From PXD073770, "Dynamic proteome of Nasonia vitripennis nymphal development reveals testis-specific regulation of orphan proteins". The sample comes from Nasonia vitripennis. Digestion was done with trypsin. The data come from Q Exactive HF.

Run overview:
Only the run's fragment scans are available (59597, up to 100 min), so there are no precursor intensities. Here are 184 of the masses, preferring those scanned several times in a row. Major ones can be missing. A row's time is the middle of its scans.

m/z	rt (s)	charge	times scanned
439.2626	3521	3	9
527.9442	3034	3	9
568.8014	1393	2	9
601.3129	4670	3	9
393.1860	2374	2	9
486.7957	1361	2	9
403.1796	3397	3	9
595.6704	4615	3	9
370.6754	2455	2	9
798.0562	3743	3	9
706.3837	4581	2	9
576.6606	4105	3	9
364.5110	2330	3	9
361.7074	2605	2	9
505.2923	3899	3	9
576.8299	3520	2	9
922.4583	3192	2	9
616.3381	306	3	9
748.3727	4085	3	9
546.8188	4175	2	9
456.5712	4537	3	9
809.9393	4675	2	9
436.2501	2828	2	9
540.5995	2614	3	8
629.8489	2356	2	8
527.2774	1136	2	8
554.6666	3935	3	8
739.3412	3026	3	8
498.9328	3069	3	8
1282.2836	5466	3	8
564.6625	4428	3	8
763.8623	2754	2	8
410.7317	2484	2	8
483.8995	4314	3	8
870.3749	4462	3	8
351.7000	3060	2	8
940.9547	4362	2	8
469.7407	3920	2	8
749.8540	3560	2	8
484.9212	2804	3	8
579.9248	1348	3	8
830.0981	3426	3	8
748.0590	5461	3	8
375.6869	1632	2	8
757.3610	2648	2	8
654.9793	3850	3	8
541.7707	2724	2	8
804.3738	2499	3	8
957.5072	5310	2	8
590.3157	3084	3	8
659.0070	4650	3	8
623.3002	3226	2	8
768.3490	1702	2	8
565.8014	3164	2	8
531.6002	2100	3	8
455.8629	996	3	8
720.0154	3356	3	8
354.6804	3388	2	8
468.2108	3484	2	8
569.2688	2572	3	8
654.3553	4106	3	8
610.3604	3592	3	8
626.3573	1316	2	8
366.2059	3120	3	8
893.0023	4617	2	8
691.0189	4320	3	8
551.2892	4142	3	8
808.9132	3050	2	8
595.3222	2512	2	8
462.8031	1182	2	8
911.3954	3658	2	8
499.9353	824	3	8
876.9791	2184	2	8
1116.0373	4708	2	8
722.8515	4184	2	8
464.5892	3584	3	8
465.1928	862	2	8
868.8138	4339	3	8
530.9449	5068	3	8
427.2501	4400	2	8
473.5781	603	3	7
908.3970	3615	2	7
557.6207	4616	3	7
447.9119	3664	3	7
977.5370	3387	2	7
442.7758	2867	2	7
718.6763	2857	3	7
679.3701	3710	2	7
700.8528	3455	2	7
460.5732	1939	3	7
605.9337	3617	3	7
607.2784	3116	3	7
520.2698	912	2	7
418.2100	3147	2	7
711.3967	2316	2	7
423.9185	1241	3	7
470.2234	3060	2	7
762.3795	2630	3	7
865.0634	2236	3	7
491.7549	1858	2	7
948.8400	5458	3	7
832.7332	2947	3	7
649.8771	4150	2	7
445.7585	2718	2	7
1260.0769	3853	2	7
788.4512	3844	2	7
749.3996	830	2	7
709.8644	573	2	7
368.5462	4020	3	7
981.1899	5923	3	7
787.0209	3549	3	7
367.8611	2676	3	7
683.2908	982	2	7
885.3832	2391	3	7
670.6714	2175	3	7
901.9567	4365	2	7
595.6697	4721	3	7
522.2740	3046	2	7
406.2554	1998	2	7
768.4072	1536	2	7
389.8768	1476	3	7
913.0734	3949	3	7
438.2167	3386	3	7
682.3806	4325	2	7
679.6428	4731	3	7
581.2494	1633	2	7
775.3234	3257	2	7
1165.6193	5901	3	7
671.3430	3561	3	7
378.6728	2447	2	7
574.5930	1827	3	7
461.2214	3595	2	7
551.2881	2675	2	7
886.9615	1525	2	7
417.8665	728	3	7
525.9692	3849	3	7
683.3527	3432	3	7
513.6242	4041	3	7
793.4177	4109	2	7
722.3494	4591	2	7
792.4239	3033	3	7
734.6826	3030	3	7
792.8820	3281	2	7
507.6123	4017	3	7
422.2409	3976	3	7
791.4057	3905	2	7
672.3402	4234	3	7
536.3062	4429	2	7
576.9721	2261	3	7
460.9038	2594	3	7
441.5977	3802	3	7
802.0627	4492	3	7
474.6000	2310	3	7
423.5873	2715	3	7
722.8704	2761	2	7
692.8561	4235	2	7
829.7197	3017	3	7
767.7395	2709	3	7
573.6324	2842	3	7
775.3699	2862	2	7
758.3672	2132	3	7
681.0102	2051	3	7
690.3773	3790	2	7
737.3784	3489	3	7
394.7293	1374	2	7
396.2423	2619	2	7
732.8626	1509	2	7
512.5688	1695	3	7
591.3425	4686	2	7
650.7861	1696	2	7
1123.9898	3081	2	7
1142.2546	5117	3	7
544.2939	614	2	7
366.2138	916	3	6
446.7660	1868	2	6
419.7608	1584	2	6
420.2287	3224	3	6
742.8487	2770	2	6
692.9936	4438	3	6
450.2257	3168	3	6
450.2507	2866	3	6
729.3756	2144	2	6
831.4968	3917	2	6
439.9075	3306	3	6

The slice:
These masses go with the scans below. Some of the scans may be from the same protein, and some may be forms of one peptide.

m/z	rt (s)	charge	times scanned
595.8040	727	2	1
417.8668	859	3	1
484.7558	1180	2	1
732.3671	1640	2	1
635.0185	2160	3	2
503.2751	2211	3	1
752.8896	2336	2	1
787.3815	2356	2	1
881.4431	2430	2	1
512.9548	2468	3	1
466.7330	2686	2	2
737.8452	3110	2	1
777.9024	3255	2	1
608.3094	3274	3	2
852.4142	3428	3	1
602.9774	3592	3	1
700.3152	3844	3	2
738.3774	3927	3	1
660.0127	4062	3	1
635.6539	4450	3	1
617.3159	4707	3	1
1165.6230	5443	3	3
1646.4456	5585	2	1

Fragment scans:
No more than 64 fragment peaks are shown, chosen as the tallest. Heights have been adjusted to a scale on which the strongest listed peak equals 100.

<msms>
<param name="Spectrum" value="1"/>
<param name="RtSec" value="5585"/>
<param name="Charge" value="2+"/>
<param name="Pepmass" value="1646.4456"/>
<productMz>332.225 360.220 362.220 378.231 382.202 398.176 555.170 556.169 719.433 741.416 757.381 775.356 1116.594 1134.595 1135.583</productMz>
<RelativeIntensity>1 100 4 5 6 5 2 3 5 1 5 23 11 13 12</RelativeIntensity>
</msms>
Potential peptides: none found

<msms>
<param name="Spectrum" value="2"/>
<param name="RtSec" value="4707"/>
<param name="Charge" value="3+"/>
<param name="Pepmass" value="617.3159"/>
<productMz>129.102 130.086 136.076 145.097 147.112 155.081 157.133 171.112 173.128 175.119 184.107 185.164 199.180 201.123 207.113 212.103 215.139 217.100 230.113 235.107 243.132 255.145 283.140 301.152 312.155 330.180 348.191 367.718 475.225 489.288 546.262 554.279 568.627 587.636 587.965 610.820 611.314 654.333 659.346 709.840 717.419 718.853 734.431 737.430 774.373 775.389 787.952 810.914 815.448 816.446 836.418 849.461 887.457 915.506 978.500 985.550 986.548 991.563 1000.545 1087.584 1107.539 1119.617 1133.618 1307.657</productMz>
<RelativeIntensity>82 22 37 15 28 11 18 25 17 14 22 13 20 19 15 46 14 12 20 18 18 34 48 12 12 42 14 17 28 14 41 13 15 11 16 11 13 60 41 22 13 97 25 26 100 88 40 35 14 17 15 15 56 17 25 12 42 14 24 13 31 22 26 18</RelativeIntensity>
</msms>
Potential peptides: {"AGTAIESIEEDFRNGLK": "99%"}
Protein: Alpha-actinin, sarcomeric (A0A7M7QDL0)
Annotated peaks: y1-H2O at 129.102; y1-NH3 at 130.086; y1 at 147.112; b3-H2O at 212.103; b3 at 230.113; b4-H2O at 283.140; b4 at 301.152; y6++ at 367.718; y9++ at 554.279; y10++ at 610.820; p-H2O+++ at 611.314; y11++ at 654.333; y12-H2O++ at 709.840; y12++ at 718.853; y6 at 734.431; y13++ at 775.389; y14++ at 810.914; y7 at 849.461; y8 at 978.500; y9 at 1107.539; y11 at 1307.657

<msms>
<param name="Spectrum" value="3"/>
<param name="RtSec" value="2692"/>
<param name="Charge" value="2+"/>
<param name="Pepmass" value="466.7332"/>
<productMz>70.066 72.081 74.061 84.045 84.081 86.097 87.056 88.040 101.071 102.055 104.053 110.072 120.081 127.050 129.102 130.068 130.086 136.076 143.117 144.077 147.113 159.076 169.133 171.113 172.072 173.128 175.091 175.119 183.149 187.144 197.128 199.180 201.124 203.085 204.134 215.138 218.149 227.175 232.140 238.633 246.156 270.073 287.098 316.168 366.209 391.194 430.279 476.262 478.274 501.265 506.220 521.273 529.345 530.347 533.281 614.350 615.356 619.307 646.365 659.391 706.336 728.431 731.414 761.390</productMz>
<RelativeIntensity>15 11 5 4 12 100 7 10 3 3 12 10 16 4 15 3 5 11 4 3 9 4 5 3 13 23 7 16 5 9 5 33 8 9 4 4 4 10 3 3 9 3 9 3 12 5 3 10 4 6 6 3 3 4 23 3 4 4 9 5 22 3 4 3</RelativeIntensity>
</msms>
Potential peptides: {"NGDLGPFGR": "99%"}
Protein: Peptidyl-prolyl cis-trans isomerase (100113537, A0A7M7R1T5)
Annotated peaks: imm P at 70.066; imm L/I at 86.097; a1 at 87.056; imm D at 88.040; imm F at 120.081; a2 at 144.077; b2 at 172.072; y1 at 175.119; y2 at 232.140; y4++ at 238.633; b3-NH3 at 270.073; b3 at 287.098; y4 at 476.262; y5 at 533.281; y6 at 646.365; y7 at 761.390
Another precursor seems to contribute: LLSLDTDR [z=2] - b2 at 227.175; y3 at 391.194; y4 at 506.220; y5 at 619.307; y6 at 706.336

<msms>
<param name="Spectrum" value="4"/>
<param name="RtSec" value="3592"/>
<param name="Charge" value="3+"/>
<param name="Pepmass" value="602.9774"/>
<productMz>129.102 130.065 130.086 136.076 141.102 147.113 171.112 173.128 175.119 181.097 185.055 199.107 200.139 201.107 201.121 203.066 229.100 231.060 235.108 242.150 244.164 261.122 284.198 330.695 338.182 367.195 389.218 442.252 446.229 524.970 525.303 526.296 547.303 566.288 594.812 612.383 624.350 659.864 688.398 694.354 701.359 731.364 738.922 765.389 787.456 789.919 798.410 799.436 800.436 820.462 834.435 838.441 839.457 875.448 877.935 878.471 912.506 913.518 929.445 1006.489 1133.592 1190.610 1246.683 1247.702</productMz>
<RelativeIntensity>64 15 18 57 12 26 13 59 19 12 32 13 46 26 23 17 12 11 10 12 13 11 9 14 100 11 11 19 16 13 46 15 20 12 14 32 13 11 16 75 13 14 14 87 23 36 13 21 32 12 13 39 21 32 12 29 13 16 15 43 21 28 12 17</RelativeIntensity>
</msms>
Potential peptides: {"MPPYKGPSAIAGALDYR": "99%"}
Protein: Alpha-actinin, sarcomeric (A0A7M7QDL0)
Annotated peaks: imm Y at 136.076; y1 at 175.119; a2 at 201.107; b2 at 229.100; internal IAG at 242.150; y2 at 338.182; internal PYK at 389.218; y4 at 566.288; y13++ at 659.864; y6 at 694.354; y7 at 765.389; y15++ at 789.919; y16++ at 838.441; y8 at 878.471; b9 at 929.445; y11 at 1133.592; y12 at 1190.610

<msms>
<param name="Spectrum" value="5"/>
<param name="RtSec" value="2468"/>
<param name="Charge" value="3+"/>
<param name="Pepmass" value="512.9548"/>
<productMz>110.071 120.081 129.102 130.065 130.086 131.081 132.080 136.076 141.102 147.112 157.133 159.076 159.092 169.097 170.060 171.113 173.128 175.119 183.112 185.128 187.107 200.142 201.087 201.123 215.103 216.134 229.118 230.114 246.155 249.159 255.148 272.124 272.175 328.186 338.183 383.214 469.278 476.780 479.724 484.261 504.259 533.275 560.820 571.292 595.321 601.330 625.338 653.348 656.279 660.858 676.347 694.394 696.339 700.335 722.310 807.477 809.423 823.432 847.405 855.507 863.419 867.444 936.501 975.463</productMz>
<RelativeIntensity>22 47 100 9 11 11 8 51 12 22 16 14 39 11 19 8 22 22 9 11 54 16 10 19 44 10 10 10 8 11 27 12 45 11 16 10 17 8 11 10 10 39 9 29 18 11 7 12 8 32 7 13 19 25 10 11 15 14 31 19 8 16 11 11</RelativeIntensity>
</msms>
Potential peptides: {"SKAEALELVKEYR as its M+1 isotope": "99%"}
Protein: Peptidyl-prolyl cis-trans isomerase (100113537, A0A7M7R1T5)
Annotated peaks: imm Y at 136.076; y1 at 175.119; b2 at 216.134; y2 at 338.183; y9++ at 560.820; y4 at 595.321; y10++ at 625.338; y11++ at 660.858; y5 at 694.394; y6 at 807.477; y7 at 936.501

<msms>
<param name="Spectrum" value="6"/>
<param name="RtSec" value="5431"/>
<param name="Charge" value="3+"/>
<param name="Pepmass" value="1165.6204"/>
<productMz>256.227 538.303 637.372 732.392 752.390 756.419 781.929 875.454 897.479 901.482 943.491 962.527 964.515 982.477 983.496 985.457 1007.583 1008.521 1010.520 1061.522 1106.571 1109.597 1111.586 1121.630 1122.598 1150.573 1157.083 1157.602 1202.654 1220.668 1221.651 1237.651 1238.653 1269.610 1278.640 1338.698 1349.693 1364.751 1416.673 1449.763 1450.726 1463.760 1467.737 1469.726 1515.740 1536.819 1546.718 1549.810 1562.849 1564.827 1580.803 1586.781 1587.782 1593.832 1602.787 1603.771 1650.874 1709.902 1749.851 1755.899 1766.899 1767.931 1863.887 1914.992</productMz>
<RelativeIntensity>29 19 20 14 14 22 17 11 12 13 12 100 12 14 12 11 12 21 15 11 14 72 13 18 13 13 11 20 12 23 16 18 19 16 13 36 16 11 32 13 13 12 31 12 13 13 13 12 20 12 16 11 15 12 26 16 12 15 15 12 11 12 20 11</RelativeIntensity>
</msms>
Potential peptides: no reliable match
Some peaks fit a peptide that may have been co-isolated: SIIGLLQSHATVENVFGFLETQFPIDVSYLR [z=3] - y6 at 752.390; y8 at 962.527; y9 at 1109.597; b11 at 1121.630; y10 at 1237.651; y11 at 1338.698; b15 at 1562.849

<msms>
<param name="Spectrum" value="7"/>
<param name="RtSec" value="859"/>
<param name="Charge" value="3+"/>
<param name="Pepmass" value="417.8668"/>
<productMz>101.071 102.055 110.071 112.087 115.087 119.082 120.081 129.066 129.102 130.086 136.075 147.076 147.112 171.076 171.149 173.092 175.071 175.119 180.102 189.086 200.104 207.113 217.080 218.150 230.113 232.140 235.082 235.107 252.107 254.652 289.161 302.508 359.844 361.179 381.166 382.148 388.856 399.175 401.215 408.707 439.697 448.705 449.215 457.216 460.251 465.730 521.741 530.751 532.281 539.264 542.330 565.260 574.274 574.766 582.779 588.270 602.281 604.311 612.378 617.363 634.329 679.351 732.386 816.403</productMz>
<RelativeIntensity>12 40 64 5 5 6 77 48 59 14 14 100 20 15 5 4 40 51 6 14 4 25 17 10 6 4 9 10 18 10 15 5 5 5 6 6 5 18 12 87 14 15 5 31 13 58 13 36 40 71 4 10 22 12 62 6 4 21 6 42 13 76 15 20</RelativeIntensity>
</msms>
Potential peptides: {"SSFNHFDKNR": "99%"}
Protein: Alpha-actinin, sarcomeric (A0A7M7QDL0)
Annotated peaks: imm H at 110.071; imm R-NH3 at 112.087; imm F at 120.081; a2 at 147.076; b2 at 175.071; y1 at 175.119; internal SF-CO at 207.113; internal SF at 235.107; internal NH at 252.107; y2 at 289.161; y8+++ at 359.844; y9+++ at 388.856; internal FNH at 399.175; y6++ at 408.707; y7-NH3++ at 457.216; y7++ at 465.730; y8-NH3++ at 530.751; y4 at 532.281; y8++ at 539.264; y9++ at 582.779; y5 at 679.351; y6 at 816.403

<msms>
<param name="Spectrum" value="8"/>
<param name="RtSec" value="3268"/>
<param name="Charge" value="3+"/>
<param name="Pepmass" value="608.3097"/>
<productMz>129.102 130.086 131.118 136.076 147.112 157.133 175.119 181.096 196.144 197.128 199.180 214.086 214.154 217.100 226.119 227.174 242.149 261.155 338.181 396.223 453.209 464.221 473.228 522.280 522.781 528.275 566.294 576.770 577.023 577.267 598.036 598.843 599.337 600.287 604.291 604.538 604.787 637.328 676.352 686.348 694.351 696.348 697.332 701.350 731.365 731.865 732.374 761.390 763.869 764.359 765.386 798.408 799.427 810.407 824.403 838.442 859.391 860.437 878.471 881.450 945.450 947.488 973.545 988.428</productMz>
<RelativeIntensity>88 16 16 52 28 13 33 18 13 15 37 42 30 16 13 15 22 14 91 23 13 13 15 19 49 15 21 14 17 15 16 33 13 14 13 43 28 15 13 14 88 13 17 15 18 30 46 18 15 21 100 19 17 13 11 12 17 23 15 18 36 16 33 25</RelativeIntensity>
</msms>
Relative to scan 4, this peptide measures about 16.00 Da heavier. Recurring here: scan 4's y1, y2, y4, y6, y7, y8 and y16++. Moved by the same mass: scan 4's b9 to 945.450.
Potential peptides: {"M[+15.9949]PPYKGPSAIAGALDYR": "99%"}
Protein: Alpha-actinin, sarcomeric (A0A7M7QDL0)
Annotated peaks: imm Y at 136.076; y1 at 175.119; b2-CH4SO at 181.096; a2 at 217.100; internal IAG at 242.149; y2 at 338.181; y3 at 453.209; b9-H2O++ at 464.221; b9++ at 473.228; y4 at 566.294; y5 at 637.328; y6 at 694.351; y7 at 765.386; y16++ at 838.442; y8 at 878.471; b9-CH4SO at 881.450; b9 at 945.450

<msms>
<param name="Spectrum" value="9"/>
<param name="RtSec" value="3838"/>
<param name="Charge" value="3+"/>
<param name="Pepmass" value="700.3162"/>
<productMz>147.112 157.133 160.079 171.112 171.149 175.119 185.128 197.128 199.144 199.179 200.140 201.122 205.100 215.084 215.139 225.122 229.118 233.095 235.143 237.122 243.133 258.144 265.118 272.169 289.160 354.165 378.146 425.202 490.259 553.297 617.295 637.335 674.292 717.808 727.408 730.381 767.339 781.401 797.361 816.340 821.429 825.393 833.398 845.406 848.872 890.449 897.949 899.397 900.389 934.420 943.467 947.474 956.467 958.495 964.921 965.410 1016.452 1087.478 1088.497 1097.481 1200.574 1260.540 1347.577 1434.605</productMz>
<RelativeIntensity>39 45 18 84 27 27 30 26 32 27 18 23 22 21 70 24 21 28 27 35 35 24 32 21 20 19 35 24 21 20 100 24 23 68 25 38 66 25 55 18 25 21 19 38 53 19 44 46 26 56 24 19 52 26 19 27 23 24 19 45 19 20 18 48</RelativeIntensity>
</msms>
Potential peptides: {"AVMTYVSSYYHC[+57.0215]FSGAQK": "99%"}
Protein: Alpha-actinin, sarcomeric (A0A7M7QDL0)
Annotated peaks: y1 at 147.112; b2 at 171.112; y5-NH3++ at 237.122; y2-NH3 at 258.144; y5 at 490.259; y6 at 637.335; y11++ at 674.292; y12++ at 717.808; y13++ at 767.339; y7 at 797.361; y15++ at 899.397; y8 at 934.420; y16++ at 964.921; y9 at 1097.481; y10 at 1260.540; y11 at 1347.577; y12 at 1434.605
Another precursor seems to contribute: EIEALDLPPM[+15.9949]EK [z=2] - b2 at 243.133; y5 at 617.295; y6 at 730.381; y7 at 845.406; y8 at 958.495

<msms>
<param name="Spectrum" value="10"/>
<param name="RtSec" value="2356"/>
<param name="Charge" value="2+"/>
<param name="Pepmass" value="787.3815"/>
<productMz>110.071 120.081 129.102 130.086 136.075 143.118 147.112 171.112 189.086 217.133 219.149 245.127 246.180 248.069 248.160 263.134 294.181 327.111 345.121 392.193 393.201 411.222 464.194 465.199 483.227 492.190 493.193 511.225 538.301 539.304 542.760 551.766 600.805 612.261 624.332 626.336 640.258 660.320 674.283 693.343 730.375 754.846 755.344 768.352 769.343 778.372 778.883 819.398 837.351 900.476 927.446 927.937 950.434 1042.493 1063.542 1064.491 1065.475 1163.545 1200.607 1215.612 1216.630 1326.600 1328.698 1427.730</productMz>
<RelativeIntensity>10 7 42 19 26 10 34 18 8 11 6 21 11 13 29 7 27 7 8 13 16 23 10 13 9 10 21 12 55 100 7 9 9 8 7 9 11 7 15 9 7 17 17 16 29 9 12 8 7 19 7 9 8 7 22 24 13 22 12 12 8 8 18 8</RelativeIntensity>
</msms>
Potential peptides: {"STGQHYYLNVYTK": "90%"}
Protein: Peptidyl-prolyl cis-trans isomerase (100113537, A0A7M7R1T5)
Annotated peaks: imm H at 110.071; y1-H2O at 129.102; y1-NH3 at 130.086; imm Y at 136.075; y1 at 147.112; b2 at 189.086; y2 at 248.160; y3 at 411.222; internal HYY at 464.194; a5 at 483.227; b5 at 511.225; y9++ at 600.805; y5 at 624.332; b6 at 674.283; y11++ at 693.343; p-H2O++ at 778.372; b7 at 837.351; y7 at 900.476; b8 at 950.434; y8 at 1063.542; b10 at 1163.545; y9 at 1200.607; b11 at 1326.600

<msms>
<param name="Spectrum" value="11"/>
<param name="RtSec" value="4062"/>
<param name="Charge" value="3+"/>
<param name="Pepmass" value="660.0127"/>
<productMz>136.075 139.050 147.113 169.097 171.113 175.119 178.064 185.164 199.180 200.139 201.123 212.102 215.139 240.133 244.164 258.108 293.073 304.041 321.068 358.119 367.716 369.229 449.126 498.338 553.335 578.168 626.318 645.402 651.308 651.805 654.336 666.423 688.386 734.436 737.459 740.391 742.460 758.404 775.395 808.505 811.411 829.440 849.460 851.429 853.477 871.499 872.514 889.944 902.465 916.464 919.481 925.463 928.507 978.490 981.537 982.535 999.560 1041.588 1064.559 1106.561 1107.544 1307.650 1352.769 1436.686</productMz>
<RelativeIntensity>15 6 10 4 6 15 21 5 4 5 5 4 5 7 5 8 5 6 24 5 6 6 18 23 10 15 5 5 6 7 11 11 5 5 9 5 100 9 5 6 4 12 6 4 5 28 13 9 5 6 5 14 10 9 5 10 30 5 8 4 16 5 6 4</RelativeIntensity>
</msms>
Relative to scan 2, this peptide measures about 128.09 Da heavier. Recurring here: scan 2's y6, y6++, y7, y8, y9, y11, y11++ and y13++.
Potential peptides: {"KAGTAIESIEEDFRNGLK": "99%"}
Protein: Alpha-actinin, sarcomeric (A0A7M7QDL0)
Annotated peaks: y1 at 147.113; b2 at 200.139; b3-NH3 at 240.133; y6++ at 367.716; y11++ at 654.336; y6 at 734.436; b8-H2O at 740.391; b8 at 758.404; y13++ at 775.395; y7 at 849.460; b9-H2O at 853.477; b9 at 871.499; y16++ at 889.944; b17++ at 916.464; y17++ at 925.463; y8 at 978.490; b10-H2O at 982.535; y9 at 1107.544; y11 at 1307.650; y12 at 1436.686
Another precursor seems to contribute: C[+57.0215]C[+57.0215]QEPFPLLR [z=2] - y1 at 175.119; b2 at 321.068; b3 at 449.126; y4 at 498.338; b4 at 578.168; y6 at 742.460; y8 at 999.560

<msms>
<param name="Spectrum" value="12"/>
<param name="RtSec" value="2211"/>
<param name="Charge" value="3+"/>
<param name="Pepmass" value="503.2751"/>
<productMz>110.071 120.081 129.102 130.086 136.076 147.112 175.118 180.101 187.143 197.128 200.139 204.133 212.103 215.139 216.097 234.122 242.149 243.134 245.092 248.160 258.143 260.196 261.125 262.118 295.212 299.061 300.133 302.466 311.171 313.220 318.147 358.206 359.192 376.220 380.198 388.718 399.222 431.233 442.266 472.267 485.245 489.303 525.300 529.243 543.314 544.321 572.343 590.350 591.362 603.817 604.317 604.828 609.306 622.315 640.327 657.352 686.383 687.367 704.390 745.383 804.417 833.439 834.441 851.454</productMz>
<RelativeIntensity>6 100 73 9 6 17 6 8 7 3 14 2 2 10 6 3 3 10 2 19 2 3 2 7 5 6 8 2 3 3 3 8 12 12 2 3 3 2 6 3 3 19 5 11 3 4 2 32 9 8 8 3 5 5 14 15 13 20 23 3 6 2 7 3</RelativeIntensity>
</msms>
Potential peptides: {"AKLETNFNTLQTK": "99%"}
Protein: Alpha-actinin, sarcomeric (A0A7M7QDL0)
Annotated peaks: imm F at 120.081; y1-H2O at 129.102; y1-NH3 at 130.086; y1 at 147.112; y3-NH3++ at 180.101; internal TL-CO at 187.143; internal TL-H2O at 197.128; b2 at 200.139; internal TL at 215.139; internal TN at 216.097; internal NF-CO at 234.122; internal LQ at 242.149; internal LE at 243.134; y2 at 248.160; internal NF at 262.118; b3-H2O at 295.212; b3 at 313.220; y3-H2O at 358.206; y3-NH3 at 359.192; y3 at 376.220; b4 at 442.266; y4 at 489.303; b5-H2O at 525.300; b5 at 543.314; y5-H2O at 572.343; y5 at 590.350; b11-NH3++ at 622.315; b6-NH3 at 640.327; b6 at 657.352; y6-H2O at 686.383; y6-NH3 at 687.367; y6 at 704.390; b7 at 804.417; y7-H2O at 833.439; y7-NH3 at 834.441; y7 at 851.454

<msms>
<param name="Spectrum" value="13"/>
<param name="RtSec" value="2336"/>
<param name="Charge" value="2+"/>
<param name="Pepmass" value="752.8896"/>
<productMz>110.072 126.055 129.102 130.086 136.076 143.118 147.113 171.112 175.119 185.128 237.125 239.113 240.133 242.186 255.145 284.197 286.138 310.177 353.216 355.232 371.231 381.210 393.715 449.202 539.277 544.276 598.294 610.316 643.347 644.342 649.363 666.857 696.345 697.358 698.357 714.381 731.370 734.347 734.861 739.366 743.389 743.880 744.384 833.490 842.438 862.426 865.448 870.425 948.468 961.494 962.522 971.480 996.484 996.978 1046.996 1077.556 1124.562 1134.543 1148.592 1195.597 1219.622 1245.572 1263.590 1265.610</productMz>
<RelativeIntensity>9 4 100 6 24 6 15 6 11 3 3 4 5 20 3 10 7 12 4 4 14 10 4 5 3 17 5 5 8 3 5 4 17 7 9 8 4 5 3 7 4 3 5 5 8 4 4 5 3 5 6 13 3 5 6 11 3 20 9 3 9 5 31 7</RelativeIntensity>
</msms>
Potential peptides: {"LKEYEQAVYAYK": "99%"}
Protein: Alpha-actinin, sarcomeric (A0A7M7QDL0)
Annotated peaks: y1-H2O at 129.102; y1-NH3 at 130.086; imm Y at 136.076; y1 at 147.113; b2 at 242.186; y2 at 310.177; b3-H2O at 353.216; b3 at 371.231; y3 at 381.210; y4 at 544.276; b10++ at 598.294; y5 at 643.347; y11++ at 696.345; y6-NH3 at 697.358; y6 at 714.381; p-H2O++ at 743.880; p-H2O++ 13C at 744.384; y7 at 842.438; b7 at 862.426; b8 at 961.494; y8 at 971.480; b9 at 1124.562; y9 at 1134.543; b10 at 1195.597; y10-H2O at 1245.572; y10 at 1263.590
Another precursor seems to contribute: GILAADESTATIGKR [z=2] - b2 at 171.112; y1 at 175.119; b3 at 284.197; b4 at 355.232; y9 at 962.522; y10 at 1077.556; y11 at 1148.592; y12 at 1219.622

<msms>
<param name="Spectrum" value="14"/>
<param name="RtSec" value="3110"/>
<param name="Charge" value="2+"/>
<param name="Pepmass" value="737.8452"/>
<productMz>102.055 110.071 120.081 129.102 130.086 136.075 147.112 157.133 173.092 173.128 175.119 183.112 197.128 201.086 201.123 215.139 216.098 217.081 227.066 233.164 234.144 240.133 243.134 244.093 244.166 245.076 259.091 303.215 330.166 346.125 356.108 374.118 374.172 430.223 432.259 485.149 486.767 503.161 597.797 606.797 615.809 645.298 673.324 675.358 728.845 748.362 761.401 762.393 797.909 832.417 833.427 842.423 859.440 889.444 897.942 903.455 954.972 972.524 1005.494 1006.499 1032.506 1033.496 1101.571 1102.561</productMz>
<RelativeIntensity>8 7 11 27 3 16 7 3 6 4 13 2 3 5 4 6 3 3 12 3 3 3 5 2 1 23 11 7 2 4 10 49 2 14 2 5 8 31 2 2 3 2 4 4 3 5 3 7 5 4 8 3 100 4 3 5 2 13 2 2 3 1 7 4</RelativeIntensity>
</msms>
Potential peptides: {"[+42.0106]-SDEELPSGWEKR": "99%"}
Protein: Peptidyl-prolyl cis-trans isomerase (100113537, A0A7M7R1T5)
Annotated peaks: a1 at 102.055; y1 at 175.119; internal EL-CO at 215.139; a2 at 217.081; b2-H2O at 227.066; internal EL at 243.134; b2 at 245.076; internal EE at 259.091; y2 at 303.215; a3 at 346.125; b3-H2O at 356.108; b3 at 374.118; y7++ at 430.223; y3 at 432.259; b4-H2O at 485.149; y8++ at 486.767; b4 at 503.161; y10-H2O++ at 606.797; y10++ at 615.809; y11++ at 673.324; y5 at 675.358; p-H2O++ at 728.845; y6 at 762.393; y7-NH3 at 842.423; y7 at 859.440; y8 at 972.524; y9 at 1101.571

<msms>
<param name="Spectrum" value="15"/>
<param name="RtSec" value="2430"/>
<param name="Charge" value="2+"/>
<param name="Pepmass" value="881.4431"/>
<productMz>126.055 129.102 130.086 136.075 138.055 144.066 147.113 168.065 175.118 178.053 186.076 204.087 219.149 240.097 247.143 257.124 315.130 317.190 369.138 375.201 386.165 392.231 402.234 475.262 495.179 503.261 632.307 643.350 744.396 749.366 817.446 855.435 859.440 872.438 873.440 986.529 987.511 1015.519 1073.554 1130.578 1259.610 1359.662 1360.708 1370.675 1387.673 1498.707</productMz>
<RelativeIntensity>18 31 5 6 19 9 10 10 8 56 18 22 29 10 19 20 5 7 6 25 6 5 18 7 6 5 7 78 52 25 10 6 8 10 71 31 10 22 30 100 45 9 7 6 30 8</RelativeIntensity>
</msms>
Potential peptides: {"FVQQEGSLETPAGTAAR": "99%"}
Protein: Ig-like domain-containing protein (A0A7M7Q7C7)
Annotated peaks: y1 at 175.118; a2 at 219.149; b2 at 247.143; internal QQ at 257.124; internal QEG at 315.130; y3 at 317.190; b3 at 375.201; internal QQE at 386.165; y5 at 475.262; b4 at 503.261; b5 at 632.307; y7 at 643.350; y8 at 744.396; y15-H2O++ at 749.366; y9-H2O at 855.435; p-H2O++ at 872.438; y9 at 873.440; y10 at 986.529; y11 at 1073.554; y12 at 1130.578; y13 at 1259.610; y14 at 1387.673; b15-H2O at 1498.707

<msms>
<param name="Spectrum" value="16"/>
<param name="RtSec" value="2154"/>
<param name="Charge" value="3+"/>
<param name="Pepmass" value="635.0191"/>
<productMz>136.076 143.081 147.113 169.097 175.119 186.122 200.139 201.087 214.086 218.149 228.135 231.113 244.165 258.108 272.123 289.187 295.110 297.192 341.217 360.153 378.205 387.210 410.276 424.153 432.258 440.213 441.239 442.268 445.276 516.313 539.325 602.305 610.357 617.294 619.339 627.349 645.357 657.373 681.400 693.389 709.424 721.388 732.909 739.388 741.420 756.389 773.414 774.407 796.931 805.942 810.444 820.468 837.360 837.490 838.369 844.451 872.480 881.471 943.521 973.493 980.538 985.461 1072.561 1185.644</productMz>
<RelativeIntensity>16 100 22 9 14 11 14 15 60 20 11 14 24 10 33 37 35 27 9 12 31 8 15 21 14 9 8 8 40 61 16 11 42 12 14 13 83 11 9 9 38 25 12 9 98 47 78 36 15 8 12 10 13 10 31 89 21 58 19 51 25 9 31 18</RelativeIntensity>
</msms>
Potential peptides: {"IQVTTETAEVLKDEGIR as its M+1 isotope": "80%", "something else": "20%"}
Protein: Nuclear pore complex protein Nup153 (A0A7M7IQX5), if the peptide is right
Annotated peaks: y1 at 175.119; b3 at 341.217; b4 at 442.268; b12++ at 657.373; b7-NH3 at 756.389; b7 at 773.414; b8 at 844.451; b9 at 973.493; b10 at 1072.561; b11 at 1185.644

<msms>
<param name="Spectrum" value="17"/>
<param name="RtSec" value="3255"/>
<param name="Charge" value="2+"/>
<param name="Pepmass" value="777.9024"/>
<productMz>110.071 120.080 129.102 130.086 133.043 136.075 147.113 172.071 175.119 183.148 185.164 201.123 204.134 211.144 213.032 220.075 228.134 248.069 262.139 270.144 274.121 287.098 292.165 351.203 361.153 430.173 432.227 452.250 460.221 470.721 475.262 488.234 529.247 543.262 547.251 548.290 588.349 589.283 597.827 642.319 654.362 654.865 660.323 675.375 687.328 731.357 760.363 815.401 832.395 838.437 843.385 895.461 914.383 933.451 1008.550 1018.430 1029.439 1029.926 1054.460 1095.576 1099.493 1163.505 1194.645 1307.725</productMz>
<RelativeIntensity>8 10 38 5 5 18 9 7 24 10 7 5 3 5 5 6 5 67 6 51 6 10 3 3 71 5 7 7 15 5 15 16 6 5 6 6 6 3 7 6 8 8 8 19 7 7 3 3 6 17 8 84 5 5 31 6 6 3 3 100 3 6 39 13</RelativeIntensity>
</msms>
Potential peptides: {"SC[+57.0215]LVSLGYSIGKDR": "99%"}
Protein: Alpha-actinin, sarcomeric (A0A7M7QDL0)
Annotated peaks: imm C(cam) at 133.043; imm Y at 136.075; y1 at 175.119; internal SL at 201.123; a2 at 220.075; b2 at 248.069; internal C[+57.0215]L at 274.121; b3 at 361.153; a4 at 432.227; b4 at 460.221; y4 at 475.262; b5-H2O at 529.247; b5 at 547.251; y10++ at 548.290; y5 at 588.349; y11++ at 597.827; b6-H2O at 642.319; y12++ at 654.362; y12++ 13C at 654.865; y6 at 675.375; y7 at 838.437; y8 at 895.461; y9 at 1008.550; y10 at 1095.576; y11 at 1194.645; y12 at 1307.725

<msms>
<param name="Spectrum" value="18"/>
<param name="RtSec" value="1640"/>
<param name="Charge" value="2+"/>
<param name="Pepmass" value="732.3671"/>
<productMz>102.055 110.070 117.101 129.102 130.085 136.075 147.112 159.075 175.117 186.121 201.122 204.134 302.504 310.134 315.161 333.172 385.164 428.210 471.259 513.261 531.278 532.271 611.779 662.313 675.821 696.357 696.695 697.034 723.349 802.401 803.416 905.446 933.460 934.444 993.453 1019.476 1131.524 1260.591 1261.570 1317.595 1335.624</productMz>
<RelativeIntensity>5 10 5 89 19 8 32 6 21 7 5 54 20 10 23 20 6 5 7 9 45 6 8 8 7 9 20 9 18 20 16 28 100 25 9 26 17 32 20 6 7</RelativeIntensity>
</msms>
Potential peptides: {"LSNRPAYMPTEGK": "99%"}
Protein: Alpha-actinin, sarcomeric (A0A7M7QDL0)
Annotated peaks: imm E at 102.055; y1-H2O at 129.102; y1-NH3 at 130.085; imm Y at 136.075; y1 at 147.112; y2-H2O at 186.121; b2 at 201.122; y2 at 204.134; b3 at 315.161; y3 at 333.172; b4 at 471.259; y5-H2O at 513.261; y5 at 531.278; y6 at 662.313; y12++ at 675.821; p-H2O++ at 723.349; b7 at 802.401; b8 at 933.460; y9 at 993.453; b11 at 1260.591; b12 at 1317.595

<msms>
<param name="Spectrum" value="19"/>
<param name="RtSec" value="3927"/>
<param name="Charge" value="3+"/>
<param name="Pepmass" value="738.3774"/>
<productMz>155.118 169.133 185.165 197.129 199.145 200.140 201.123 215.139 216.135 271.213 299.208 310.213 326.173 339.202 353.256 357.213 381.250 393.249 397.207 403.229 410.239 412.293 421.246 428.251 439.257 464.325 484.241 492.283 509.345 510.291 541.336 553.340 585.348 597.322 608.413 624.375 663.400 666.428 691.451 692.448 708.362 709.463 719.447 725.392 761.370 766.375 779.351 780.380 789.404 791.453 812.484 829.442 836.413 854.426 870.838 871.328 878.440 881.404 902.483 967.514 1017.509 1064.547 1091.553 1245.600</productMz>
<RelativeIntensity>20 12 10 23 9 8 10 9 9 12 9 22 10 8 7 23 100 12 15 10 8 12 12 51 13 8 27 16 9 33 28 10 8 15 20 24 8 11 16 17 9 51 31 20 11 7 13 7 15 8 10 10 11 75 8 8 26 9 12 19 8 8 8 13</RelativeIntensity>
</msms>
Potential peptides: not identified

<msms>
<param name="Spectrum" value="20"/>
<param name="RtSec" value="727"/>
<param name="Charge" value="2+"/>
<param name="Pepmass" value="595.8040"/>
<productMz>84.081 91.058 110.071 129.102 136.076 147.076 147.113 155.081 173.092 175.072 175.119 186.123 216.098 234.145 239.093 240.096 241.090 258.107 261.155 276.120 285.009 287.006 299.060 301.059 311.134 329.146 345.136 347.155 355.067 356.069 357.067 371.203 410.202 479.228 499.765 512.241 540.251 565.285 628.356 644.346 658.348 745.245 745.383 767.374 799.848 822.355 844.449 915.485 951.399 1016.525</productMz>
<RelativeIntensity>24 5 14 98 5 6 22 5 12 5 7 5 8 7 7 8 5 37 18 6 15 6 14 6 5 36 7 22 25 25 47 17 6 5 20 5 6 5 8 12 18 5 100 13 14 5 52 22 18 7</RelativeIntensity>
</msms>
Potential peptides: {"SSTAVSSSLHSK": "99%"}
Protein: Nuclear pore complex protein Nup153 (A0A7M7IQX5)
Annotated peaks: imm K-NH3 at 84.081; imm H at 110.071; y1-H2O at 129.102; a2 at 147.076; y1 at 147.113; internal TA-H2O at 155.081; internal TA at 173.092; b2 at 175.072; y2 at 234.145; b3-H2O at 258.107; b3 at 276.120; b4-H2O at 329.146; b4 at 347.155; y3 at 371.203; b10++ at 479.228; y10-H2O++ at 499.765; y6 at 658.348; y7 at 745.383; y8 at 844.449; y9 at 915.485; y10 at 1016.525

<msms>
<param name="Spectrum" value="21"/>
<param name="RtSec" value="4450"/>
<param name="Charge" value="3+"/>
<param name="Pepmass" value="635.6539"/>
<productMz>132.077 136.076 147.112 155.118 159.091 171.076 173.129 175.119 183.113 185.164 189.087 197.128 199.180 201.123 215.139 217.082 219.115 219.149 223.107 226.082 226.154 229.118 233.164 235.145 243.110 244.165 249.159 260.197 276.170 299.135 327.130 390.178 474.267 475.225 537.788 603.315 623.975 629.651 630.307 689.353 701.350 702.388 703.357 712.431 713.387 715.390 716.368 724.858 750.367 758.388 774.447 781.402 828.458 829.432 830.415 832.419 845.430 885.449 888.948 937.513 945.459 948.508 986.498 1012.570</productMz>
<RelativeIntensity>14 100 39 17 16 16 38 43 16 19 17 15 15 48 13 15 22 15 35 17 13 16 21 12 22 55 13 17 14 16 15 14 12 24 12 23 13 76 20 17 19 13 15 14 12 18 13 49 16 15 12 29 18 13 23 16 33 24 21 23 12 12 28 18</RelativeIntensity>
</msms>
Potential peptides: {"QSGALNELRDAFEVAER": "99%"}
Protein: non-specific serine/threonine protein kinase (A0A7M7HA27)
Annotated peaks: y1 at 175.119; b4-NH3 at 327.130; y4 at 474.267; y5 at 603.315; p-H2O+++ at 629.651; y12++ at 724.858; y13++ at 781.402; y15++ at 845.430; y16++ at 888.948

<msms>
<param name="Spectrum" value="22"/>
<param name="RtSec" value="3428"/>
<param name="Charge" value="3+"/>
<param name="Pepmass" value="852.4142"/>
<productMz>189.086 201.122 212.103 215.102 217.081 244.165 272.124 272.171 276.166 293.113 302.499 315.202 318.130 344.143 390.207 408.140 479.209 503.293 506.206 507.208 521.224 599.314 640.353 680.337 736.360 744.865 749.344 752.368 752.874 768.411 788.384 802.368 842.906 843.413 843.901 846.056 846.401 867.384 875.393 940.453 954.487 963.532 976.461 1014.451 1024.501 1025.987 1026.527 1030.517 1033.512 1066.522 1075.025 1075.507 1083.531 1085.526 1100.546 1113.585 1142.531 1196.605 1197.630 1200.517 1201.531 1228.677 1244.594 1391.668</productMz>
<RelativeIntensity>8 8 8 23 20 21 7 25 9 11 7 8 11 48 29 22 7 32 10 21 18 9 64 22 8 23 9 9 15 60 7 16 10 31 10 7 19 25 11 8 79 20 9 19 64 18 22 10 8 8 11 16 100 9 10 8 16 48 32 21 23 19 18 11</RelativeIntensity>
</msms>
Potential peptides: {"STTDTPANNFLFGSPKPC[+57.0215]TSDAPK as its M+2 isotope": "90%"}
Protein: Nuclear pore complex protein Nup153 (A0A7M7IQX5)
Annotated peaks: b2 at 189.086; y2 at 244.165; b3-H2O at 272.124; y3 at 315.202; internal TTD at 318.130; b5 at 506.206; b5 13C at 507.208; y14++ at 752.874; p-NH3+++ at 846.056; y8 at 875.393; y17++ at 940.453; y19++ at 1024.501; y20-NH3++ at 1066.522; y20++ at 1075.025; y10 at 1100.546; y12 at 1244.594; y13 at 1391.668

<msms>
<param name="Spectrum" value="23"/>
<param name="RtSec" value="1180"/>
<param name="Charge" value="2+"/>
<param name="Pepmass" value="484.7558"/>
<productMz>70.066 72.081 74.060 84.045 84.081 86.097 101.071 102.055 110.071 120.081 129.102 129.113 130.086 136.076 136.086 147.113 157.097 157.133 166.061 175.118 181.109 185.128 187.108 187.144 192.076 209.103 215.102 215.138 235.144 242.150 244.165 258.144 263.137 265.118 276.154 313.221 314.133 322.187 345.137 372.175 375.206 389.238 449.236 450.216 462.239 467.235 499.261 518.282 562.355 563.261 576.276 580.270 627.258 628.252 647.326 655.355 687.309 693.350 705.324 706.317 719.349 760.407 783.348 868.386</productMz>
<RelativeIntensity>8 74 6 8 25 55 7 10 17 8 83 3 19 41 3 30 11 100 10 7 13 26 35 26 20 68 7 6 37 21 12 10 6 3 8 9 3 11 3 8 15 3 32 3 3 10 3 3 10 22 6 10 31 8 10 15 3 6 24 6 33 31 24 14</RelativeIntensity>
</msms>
Potential peptides: {"AHLEELEK": "99%"}
Protein: Alpha-actinin, sarcomeric (A0A7M7QDL0)
Annotated peaks: imm E-H2O at 84.045; imm K-NH3 at 84.081; imm L/I at 86.097; imm E at 102.055; imm H at 110.071; y1-H2O at 129.102; y1-NH3 at 130.086; y1 at 147.113; a2 at 181.109; b2 at 209.103; y2-H2O at 258.144; y2 at 276.154; b3 at 322.187; internal LEE at 372.175; y3 at 389.238; y7++ at 449.236; y4 at 518.282; b5 at 580.270; y5 at 647.326; b6 at 693.350; y6 at 760.407

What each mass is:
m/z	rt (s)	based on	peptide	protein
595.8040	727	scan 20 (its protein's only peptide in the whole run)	SSTAVSSSLHSK	Nuclear pore complex protein Nup153 (A0A7M7IQX5) (rests on one peptide)
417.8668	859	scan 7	SSFNHFDKNR	Alpha-actinin, sarcomeric (A0A7M7QDL0)
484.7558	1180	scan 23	AHLEELEK	Alpha-actinin, sarcomeric (A0A7M7QDL0)
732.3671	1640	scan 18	LSNRPAYMPTEGK	Alpha-actinin, sarcomeric (A0A7M7QDL0)
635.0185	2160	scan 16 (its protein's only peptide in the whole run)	IQVTTETAEVLKDEGIR as its M+1 isotope (uncertain)	Nuclear pore complex protein Nup153 (A0A7M7IQX5), if the peptide is right (rests on one peptide)
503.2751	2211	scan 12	AKLETNFNTLQTK	Alpha-actinin, sarcomeric (A0A7M7QDL0)
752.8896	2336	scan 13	LKEYEQAVYAYK	Alpha-actinin, sarcomeric (A0A7M7QDL0)
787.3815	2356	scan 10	STGQHYYLNVYTK	Peptidyl-prolyl cis-trans isomerase (A0A7M7R1T5)
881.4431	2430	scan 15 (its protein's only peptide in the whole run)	FVQQEGSLETPAGTAAR	Ig-like domain-containing protein (A0A7M7Q7C7) (rests on one peptide)
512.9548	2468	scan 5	SKAEALELVKEYR as its M+1 isotope	Peptidyl-prolyl cis-trans isomerase (A0A7M7R1T5)
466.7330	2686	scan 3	NGDLGPFGR	Peptidyl-prolyl cis-trans isomerase (A0A7M7R1T5)
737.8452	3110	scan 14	[+42.0106]-SDEELPSGWEKR	Peptidyl-prolyl cis-trans isomerase (A0A7M7R1T5)
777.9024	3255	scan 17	SC[+57.0215]LVSLGYSIGKDR	Alpha-actinin, sarcomeric (A0A7M7QDL0)
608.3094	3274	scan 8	M[+15.9949]PPYKGPSAIAGALDYR	Alpha-actinin, sarcomeric (A0A7M7QDL0)
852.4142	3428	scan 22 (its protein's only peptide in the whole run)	STTDTPANNFLFGSPKPC[+57.0215]TSDAPK as its M+2 isotope	Nuclear pore complex protein Nup153 (A0A7M7IQX5) (rests on one peptide)
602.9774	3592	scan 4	MPPYKGPSAIAGALDYR	Alpha-actinin, sarcomeric (A0A7M7QDL0)
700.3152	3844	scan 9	AVMTYVSSYYHC[+57.0215]FSGAQK	Alpha-actinin, sarcomeric (A0A7M7QDL0)
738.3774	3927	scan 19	unknown	-
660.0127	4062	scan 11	KAGTAIESIEEDFRNGLK	Alpha-actinin, sarcomeric (A0A7M7QDL0)
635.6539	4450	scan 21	QSGALNELRDAFEVAER	non-specific serine/threonine protein kinase (A0A7M7HA27)
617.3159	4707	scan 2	AGTAIESIEEDFRNGLK	Alpha-actinin, sarcomeric (A0A7M7QDL0)
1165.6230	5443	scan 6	unknown	-
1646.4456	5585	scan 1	unknown	-

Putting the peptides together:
- Scans 2, 4, 7, 8, 9, 11, 12, 13, 17, 18 and 23: 10 peptides of Alpha-actinin, sarcomeric (A0A7M7QDL0). These scans cover residues 46-63, 266-283, 361-373, 376-388, 700-719, 782-791, 802-815 and 893-909 of its 921 residues.
- Scans 3, 5, 10 and 14: 4 peptides of Peptidyl-prolyl cis-trans isomerase (100113537, A0A7M7R1T5). These scans cover residues 2-13, 17-29, 80-92 and 118-126 of its 162 residues.
- Scans 20 and 22: 2 peptides of Nuclear pore complex protein Nup153 (A0A7M7IQX5). These scans cover residues 1829-1840 and 2259-2282 of its 2732 residues. Scan 16 may belong here too.